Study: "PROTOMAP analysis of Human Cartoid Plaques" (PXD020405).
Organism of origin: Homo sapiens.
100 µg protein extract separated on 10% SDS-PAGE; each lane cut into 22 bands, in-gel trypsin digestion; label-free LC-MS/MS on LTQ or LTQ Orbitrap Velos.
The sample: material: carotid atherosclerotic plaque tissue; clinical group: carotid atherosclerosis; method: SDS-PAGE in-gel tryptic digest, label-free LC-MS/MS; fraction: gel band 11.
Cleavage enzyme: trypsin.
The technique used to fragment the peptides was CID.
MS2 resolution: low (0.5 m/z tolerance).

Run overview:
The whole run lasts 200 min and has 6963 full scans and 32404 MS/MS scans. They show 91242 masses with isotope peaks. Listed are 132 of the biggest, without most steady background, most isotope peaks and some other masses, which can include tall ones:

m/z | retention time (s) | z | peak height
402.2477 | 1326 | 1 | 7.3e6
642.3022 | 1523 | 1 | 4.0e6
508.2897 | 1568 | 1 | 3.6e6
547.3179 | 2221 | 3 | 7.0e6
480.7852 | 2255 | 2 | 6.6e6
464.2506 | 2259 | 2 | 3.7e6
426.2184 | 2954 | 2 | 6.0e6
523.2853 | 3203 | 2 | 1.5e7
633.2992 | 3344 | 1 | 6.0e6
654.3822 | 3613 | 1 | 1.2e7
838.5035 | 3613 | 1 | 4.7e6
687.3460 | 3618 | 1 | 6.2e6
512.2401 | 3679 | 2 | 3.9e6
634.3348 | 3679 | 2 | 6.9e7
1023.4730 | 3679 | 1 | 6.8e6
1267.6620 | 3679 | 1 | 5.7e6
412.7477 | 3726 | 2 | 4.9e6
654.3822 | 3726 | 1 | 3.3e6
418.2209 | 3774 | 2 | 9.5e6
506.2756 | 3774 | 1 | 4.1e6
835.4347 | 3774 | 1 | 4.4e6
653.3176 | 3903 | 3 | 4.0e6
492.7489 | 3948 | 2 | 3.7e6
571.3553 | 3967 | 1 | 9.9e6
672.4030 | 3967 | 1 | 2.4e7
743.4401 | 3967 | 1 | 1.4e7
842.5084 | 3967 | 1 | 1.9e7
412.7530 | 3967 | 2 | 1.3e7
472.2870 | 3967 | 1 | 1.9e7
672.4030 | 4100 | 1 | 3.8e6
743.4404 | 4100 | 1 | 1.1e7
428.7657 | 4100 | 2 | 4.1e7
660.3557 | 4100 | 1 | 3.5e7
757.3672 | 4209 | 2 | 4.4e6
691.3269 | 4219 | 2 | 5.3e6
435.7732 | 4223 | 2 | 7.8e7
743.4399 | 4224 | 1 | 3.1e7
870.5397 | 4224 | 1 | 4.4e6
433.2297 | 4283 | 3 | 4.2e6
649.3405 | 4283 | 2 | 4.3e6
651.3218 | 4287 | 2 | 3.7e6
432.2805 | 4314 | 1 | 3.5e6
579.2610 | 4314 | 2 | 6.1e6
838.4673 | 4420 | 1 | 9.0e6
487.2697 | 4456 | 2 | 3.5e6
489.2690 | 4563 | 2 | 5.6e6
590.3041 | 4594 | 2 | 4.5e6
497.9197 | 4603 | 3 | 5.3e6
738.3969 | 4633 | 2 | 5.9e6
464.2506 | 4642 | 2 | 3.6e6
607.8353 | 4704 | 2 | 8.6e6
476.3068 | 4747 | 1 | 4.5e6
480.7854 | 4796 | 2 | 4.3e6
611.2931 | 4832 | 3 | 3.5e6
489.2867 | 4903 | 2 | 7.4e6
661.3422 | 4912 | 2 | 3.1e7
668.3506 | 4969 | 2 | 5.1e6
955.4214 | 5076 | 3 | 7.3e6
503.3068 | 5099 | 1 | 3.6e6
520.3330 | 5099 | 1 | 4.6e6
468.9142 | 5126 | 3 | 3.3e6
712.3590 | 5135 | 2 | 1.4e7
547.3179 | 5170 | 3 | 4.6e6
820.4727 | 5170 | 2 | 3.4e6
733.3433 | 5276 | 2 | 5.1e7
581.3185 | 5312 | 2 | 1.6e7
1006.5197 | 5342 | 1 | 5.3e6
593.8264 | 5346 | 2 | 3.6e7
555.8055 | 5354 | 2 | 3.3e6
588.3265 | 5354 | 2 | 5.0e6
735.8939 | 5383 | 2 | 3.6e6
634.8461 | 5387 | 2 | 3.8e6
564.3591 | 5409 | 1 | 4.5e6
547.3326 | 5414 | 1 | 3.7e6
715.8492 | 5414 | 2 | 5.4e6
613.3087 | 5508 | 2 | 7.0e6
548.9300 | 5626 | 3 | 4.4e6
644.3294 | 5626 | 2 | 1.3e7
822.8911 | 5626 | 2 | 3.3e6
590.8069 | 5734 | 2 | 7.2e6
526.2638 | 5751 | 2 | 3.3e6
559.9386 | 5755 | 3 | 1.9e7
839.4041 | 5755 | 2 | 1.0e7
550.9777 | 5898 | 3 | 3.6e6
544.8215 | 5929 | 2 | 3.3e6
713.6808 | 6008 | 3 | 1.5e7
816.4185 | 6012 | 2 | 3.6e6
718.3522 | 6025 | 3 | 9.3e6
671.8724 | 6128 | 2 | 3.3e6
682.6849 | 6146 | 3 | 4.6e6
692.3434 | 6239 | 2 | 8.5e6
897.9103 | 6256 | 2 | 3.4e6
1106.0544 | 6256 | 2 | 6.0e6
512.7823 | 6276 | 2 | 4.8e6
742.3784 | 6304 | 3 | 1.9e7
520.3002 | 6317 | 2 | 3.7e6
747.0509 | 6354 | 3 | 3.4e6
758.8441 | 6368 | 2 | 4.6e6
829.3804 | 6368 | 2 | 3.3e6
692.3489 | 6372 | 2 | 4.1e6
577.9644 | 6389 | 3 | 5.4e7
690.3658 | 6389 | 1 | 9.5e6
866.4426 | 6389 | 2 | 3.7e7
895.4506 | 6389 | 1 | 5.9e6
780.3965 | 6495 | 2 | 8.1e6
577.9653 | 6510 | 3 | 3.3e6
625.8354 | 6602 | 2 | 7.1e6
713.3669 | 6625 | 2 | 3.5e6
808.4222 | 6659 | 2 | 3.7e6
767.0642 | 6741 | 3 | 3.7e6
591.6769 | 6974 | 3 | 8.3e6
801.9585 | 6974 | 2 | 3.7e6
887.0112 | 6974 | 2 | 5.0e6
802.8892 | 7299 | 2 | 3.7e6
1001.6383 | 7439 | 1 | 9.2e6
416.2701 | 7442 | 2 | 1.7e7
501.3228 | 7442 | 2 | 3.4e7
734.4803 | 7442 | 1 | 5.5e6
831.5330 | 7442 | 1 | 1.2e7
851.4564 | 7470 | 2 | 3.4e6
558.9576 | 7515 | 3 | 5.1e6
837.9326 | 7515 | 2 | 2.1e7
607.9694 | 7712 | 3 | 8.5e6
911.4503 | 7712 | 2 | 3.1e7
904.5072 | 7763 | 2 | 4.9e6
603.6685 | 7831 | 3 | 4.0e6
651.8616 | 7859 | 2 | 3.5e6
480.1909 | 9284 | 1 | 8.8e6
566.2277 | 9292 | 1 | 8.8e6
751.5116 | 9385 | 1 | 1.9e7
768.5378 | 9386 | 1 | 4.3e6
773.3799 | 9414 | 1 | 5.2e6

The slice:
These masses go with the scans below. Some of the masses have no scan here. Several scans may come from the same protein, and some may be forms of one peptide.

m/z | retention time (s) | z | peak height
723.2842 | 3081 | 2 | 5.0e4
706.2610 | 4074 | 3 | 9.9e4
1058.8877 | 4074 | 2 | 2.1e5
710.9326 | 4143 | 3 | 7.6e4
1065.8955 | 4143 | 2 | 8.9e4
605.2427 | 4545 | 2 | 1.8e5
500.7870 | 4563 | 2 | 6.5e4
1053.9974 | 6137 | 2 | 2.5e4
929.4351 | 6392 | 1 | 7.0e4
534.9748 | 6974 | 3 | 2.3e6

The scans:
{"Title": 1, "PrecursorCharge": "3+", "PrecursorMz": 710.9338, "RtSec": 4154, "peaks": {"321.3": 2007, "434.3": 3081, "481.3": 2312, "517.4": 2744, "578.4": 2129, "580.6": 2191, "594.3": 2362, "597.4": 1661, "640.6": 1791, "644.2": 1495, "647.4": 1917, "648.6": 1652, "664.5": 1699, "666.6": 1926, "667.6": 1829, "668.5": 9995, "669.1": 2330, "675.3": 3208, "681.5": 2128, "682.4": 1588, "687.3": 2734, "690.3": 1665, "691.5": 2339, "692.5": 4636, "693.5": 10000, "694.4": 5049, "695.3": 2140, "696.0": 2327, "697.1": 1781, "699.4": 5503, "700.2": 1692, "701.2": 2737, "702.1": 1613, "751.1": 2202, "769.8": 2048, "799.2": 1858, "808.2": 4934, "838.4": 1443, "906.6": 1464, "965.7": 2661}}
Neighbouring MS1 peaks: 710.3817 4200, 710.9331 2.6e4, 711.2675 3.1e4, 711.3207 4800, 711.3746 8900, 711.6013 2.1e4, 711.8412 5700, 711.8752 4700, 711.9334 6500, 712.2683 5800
Sequences that fit:
1. AC(cam)DGINDC(cam)GDQSDELC(cam)C(pam)K, probability 0.40
Fragment matches: y2 at 321.3; y3 at 481.3; y4 at 594.3; y6 at 838.4; y11(2+) at 693.5; y12(2+) at 751.1; y13(2+) at 808.2; b5 at 517.4; b12(2+) at 647.4; b14(2+) at 769.8; b13-H2O(2+) at 696.0

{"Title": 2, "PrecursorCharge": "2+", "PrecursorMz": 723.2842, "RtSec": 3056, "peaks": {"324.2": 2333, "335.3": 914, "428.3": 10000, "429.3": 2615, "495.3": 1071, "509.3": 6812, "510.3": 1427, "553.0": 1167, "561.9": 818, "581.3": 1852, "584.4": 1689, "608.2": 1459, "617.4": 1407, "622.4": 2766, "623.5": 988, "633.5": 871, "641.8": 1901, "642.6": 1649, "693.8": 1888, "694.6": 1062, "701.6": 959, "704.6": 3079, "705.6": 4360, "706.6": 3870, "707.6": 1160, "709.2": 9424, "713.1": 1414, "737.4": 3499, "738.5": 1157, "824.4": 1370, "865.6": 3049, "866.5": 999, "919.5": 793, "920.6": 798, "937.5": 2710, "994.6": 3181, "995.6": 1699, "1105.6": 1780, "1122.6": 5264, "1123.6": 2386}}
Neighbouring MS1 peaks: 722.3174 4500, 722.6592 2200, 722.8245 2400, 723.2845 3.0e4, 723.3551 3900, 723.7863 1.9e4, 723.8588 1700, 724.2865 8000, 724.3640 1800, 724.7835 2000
Sequences that fit:
1. YC(cam)QEQDLC(pam)C(cam)R, probability 0.90
Fragment matches: y2 at 335.3; y3 at 509.3; y4 at 622.4; y5 at 737.4; y6 at 865.6; y7 at 994.6; y8 at 1122.6; y8(2+) at 561.9; b2 at 324.2; b4 at 581.3; b6 at 824.4; b7 at 937.5; y8-H2O(2+) at 553.0; b7-H2O at 919.5; b7-NH3 at 920.6; y3 isotope at 510.3; y4 isotope at 623.5; y5 isotope at 738.5; y6 isotope at 866.5; y7 isotope at 995.6; y8 isotope at 1123.6

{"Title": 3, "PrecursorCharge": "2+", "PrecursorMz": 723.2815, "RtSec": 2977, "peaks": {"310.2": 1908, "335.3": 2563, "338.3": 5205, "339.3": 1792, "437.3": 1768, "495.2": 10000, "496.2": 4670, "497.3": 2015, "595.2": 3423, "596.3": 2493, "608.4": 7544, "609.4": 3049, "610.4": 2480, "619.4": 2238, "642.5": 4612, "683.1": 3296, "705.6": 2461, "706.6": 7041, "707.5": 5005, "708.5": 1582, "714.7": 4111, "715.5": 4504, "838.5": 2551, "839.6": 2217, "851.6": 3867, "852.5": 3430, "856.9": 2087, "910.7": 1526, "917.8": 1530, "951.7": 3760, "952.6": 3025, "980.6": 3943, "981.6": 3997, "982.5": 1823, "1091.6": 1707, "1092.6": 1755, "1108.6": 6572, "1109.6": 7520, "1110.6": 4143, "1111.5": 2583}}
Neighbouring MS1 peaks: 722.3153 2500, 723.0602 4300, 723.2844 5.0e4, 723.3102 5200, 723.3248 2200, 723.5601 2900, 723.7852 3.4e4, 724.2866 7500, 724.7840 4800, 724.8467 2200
Sequences that fit:
1. YC(pam)QEQDLC(cam)C(cam)R, probability 0.75
Fragment matches: y2 at 335.3; y3 at 495.2; y4 at 608.4; y6 at 851.6; y7 at 980.6; y8 at 1108.6; b2 at 338.3; b4 at 595.2; b6 at 838.5; b7 at 951.7; y8-NH3 at 1091.6; a2 at 310.2; b5-H2O or y5-H2O at 705.6; p-H2O(2+) at 714.7; y4 isotope at 609.4

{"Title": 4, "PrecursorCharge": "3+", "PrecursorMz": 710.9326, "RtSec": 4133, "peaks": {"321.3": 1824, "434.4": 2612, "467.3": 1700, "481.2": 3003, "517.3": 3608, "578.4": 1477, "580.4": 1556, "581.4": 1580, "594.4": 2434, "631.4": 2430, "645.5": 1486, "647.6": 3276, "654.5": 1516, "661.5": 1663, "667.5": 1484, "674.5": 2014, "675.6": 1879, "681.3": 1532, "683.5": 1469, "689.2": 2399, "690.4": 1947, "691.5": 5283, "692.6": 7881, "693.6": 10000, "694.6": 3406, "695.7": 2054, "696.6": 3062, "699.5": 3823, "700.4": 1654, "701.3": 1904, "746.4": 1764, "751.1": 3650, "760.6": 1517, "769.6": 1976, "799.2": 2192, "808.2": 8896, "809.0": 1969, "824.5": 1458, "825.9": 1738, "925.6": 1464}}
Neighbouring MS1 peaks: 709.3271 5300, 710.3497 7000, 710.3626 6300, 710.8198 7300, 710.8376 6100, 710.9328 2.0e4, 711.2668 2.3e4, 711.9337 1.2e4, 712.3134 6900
Sequences that fit:
1. AC(cam)DGINDC(cam)GDQSDELC(pam)C(cam)K, probability 0.40
Fragment matches: y3 at 481.2; y4 at 594.4; y7 at 925.6; y11(2+) at 693.6; y12(2+) at 751.1; y13(2+) at 808.2; b5 at 517.3; b6 at 631.4; b7 at 746.4; b12(2+) at 647.6; b14(2+) at 769.6; b15(2+) at 825.9

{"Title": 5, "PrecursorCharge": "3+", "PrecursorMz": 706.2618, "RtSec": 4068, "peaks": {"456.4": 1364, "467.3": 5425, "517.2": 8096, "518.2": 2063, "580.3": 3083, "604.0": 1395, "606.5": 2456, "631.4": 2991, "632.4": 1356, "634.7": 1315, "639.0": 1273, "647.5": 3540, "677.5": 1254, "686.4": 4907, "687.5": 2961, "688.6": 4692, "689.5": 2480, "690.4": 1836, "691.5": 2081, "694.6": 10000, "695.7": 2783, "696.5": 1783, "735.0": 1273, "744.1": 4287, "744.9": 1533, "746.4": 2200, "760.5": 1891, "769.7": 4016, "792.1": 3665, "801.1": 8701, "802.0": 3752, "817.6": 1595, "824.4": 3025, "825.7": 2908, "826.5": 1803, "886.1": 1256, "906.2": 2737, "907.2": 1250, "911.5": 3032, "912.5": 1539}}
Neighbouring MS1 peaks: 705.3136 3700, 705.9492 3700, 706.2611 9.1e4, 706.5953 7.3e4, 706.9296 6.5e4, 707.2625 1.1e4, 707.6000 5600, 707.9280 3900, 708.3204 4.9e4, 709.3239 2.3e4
Sequences that fit:
1. AC(cam)DGINDC(cam)GDQSDELC(cam)C(cam)K, probability 0.99
Fragment matches: y3 at 467.3; y4 at 580.3; y6 at 824.4; y7 at 911.5; y7(2+) at 456.4; y10(2+) at 606.5; y11(2+) at 686.4; y12(2+) at 744.1; y13(2+) at 801.1; y15(2+) at 886.1; b5 at 517.2; b6 at 631.4; b7 at 746.4; b11(2+) at 604.0; b12(2+) at 647.5; b14(2+) at 769.7; b16(2+) at 906.2; b14-H2O(2+) at 760.5; b5 isotope at 518.2; b6 isotope at 632.4; y7 isotope at 912.5

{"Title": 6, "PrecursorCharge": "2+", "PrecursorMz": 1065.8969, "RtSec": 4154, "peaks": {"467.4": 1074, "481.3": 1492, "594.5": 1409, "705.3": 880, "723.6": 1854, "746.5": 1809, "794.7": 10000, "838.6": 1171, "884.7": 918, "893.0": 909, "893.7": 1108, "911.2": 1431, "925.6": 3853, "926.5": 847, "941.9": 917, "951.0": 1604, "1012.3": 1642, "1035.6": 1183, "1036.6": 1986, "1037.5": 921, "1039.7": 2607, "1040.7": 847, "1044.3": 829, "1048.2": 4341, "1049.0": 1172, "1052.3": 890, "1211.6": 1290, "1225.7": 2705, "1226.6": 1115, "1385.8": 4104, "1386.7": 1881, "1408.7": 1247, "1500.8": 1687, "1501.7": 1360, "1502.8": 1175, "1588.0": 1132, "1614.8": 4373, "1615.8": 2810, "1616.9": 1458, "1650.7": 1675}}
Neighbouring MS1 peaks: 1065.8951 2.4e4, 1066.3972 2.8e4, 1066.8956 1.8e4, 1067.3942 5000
Against scan 5, this peptide measures about 14.02 Da heavier. The peaks in common include that scan's b7. Shifted by that mass, divided by the ion's charge: scan 5's y3 to 481.3, y4 to 594.5, y6 to 838.6, y7 to 925.6, y15(2+) to 893.0.
Sequences that fit:
1. AC(cam)DGINDC(cam)GDQSDELC(cam)C(pam)K, probability 0.75
Fragment matches: y3 at 481.3; y4 at 594.5; y5 at 723.6; y6 at 838.6; y7 at 925.6; y10 at 1225.7; y11 at 1385.8; y12 at 1500.8; y13 at 1614.8; y15(2+) at 893.0; b7 at 746.5; b13 at 1408.7; b15 at 1650.7; y8-H2O at 1035.6; y8-NH3 at 1036.6; y7 isotope at 926.5; y8-NH3 isotope at 1037.5; y10 isotope at 1226.6; y11 isotope at 1386.7; y12 isotope at 1501.7; y13 isotope at 1615.8

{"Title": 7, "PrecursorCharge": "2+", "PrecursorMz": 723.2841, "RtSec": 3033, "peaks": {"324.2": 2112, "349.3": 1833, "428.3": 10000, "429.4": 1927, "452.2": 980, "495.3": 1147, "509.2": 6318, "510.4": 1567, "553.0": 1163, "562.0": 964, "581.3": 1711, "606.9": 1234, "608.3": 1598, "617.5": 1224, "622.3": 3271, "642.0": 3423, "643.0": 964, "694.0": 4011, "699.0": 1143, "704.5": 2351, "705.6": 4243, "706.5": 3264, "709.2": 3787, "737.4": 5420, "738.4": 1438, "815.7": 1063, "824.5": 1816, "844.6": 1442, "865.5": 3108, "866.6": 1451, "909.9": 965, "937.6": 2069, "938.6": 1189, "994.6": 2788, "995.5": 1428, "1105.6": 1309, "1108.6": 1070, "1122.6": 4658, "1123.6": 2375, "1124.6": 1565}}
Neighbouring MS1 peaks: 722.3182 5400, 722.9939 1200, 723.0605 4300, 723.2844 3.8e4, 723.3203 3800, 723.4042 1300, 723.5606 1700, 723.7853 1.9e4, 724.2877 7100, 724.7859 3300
The same precursor as scan 2 and at about the same time. A modification may sit on another residue here, which would move the fragments between the two sites. Shared peaks include scan 2's b7, y3, y4, y5, y6, y7, y8 and y8(2+).
Sequences that fit:
1. YC(cam)QEQDLC(cam)C(pam)R, probability 0.75
Fragment matches: y2 at 349.3; y3 at 509.2; y4 at 622.3; y5 at 737.4; y6 at 865.5; y7 at 994.6; y8 at 1122.6; y8(2+) at 562.0; y9(2+) at 642.0; b2 at 324.2; b3 at 452.2; b4 at 581.3; b6 at 824.5; b7 at 937.6; y8-H2O(2+) at 553.0; y3 isotope at 510.4; y5 isotope at 738.4; y6 isotope at 866.6; b7 isotope at 938.6; y7 isotope at 995.5; y8 isotope at 1123.6

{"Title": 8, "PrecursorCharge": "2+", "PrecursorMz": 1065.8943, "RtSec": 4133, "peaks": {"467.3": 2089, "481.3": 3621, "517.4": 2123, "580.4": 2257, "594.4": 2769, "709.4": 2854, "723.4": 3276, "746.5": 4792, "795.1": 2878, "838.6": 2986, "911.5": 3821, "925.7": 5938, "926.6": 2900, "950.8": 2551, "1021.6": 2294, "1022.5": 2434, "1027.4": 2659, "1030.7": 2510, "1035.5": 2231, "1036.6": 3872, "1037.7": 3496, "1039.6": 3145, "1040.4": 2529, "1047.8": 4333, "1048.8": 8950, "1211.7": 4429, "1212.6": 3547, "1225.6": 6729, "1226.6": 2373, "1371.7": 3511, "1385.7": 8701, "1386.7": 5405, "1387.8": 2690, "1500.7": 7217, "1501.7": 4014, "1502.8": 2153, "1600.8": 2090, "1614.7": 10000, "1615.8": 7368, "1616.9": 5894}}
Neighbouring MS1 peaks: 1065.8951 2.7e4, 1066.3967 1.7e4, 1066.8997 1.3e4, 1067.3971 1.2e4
Compared with scan 5, this peptide measures about 14.01 Da heavier. Recurring here: scan 5's b5 and b7. Moved by the same mass: that scan's y3 to 481.3, y4 to 594.4, y6 to 838.6, y7 to 925.7.
Sequences that fit:
1. AC(cam)DGINDC(cam)GDQSDELC(pam)C(cam)K, probability 0.75
Fragment matches: y3 at 481.3; y4 at 594.4; y5 at 723.4; y6 at 838.6; y7 at 925.7; y10 at 1225.6; y11 at 1385.7; y12 at 1500.7; y13 at 1614.7; y16(2+) at 950.8; y17(2+) at 1030.7; b5 at 517.4; b7 at 746.5; y8-H2O at 1035.5; y17-H2O(2+) at 1021.6; y7 isotope at 926.6; y10 isotope at 1226.6; y11 isotope at 1386.7; y12 isotope at 1501.7; y13 isotope at 1615.8

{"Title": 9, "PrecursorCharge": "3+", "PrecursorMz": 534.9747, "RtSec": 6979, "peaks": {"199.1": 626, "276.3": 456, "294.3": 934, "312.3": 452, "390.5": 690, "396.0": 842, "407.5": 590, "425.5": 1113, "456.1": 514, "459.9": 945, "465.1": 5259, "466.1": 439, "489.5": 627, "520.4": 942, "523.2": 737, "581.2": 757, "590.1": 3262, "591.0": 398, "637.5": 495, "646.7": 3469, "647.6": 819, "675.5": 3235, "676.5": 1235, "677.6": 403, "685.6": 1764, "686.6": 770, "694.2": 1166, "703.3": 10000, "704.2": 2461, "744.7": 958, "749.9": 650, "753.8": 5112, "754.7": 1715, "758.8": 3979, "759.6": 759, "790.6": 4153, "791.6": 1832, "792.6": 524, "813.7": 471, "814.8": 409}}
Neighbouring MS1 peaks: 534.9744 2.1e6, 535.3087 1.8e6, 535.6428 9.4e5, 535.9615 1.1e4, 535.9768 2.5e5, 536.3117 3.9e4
Sequences that fit: unknown

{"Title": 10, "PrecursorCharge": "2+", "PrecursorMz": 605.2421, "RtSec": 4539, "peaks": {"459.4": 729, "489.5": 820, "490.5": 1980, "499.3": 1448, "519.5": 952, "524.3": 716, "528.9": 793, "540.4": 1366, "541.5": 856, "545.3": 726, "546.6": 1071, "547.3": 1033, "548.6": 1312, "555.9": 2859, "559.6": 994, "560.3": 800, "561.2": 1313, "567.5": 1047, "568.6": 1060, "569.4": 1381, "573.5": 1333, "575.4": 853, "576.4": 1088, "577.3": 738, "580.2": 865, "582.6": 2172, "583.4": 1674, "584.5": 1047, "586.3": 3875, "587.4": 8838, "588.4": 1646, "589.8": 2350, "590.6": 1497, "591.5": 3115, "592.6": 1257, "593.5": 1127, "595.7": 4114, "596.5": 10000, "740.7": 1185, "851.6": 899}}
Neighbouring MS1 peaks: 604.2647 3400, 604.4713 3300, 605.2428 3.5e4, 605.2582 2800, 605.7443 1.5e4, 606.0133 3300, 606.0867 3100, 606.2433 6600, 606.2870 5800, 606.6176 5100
Sequences that fit: unknown

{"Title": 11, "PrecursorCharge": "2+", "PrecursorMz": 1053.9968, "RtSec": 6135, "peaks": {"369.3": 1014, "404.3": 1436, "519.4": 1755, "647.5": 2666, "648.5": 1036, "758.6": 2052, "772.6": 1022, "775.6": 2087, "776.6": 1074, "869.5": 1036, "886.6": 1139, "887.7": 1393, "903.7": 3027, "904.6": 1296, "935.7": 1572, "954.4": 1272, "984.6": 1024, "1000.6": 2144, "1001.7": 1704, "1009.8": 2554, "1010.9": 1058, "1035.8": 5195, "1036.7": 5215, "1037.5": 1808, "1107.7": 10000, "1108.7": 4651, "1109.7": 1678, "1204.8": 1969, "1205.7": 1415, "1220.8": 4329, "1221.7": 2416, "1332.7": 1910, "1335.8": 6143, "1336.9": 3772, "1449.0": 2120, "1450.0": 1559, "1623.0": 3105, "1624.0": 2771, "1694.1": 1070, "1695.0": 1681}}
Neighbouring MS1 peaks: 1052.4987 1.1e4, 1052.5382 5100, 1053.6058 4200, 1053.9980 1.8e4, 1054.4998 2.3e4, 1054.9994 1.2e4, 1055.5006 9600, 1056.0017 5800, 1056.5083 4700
Sequences that fit:
1. EANVAC(pam)LDLGFQQGADTQR, probability 0.65
Fragment matches: y3 at 404.3; y4 at 519.4; y6 at 647.5; y7 at 775.6; y8 at 903.7; y10 at 1107.7; y11 at 1220.8; y12 at 1335.8; y13 at 1449.0; y14 at 1623.0; y15 at 1694.1; y17(2+) at 954.4; b7 at 772.6; b8 at 887.7; b9 at 1000.6; b11 at 1204.8; b12 at 1332.7; y8-NH3 at 886.6; b8-H2O at 869.5; y6 isotope at 648.5; y7 isotope at 776.6; y8 isotope at 904.6; b9 isotope at 1001.7; y10 isotope at 1108.7; b11 isotope at 1205.7; y11 isotope at 1221.7; y12 isotope at 1336.9; y13 isotope at 1450.0; y14 isotope at 1624.0

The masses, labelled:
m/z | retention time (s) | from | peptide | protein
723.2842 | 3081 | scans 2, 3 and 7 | YC(cam)QEQDLC(pam)C(cam)R | TINAGL1
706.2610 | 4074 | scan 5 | AC(cam)DGINDC(cam)GDQSDELC(cam)C(cam)K | CFI
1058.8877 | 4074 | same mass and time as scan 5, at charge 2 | AC(cam)DGINDC(cam)GDQSDELC(cam)C(cam)K | CFI
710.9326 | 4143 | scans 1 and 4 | AC(cam)DGINDC(cam)GDQSDELC(pam)C(cam)K (only a guess) | CFI, if the peptide is right
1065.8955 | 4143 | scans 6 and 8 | AC(cam)DGINDC(cam)GDQSDELC(cam)C(pam)K (uncertain) | CFI, if the peptide is right
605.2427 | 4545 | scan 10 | not assigned | -
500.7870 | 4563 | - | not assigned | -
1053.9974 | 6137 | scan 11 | EANVAC(pam)LDLGFQQGADTQR (uncertain) | CFI, if the peptide is right
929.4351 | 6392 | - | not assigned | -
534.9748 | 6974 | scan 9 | not assigned | -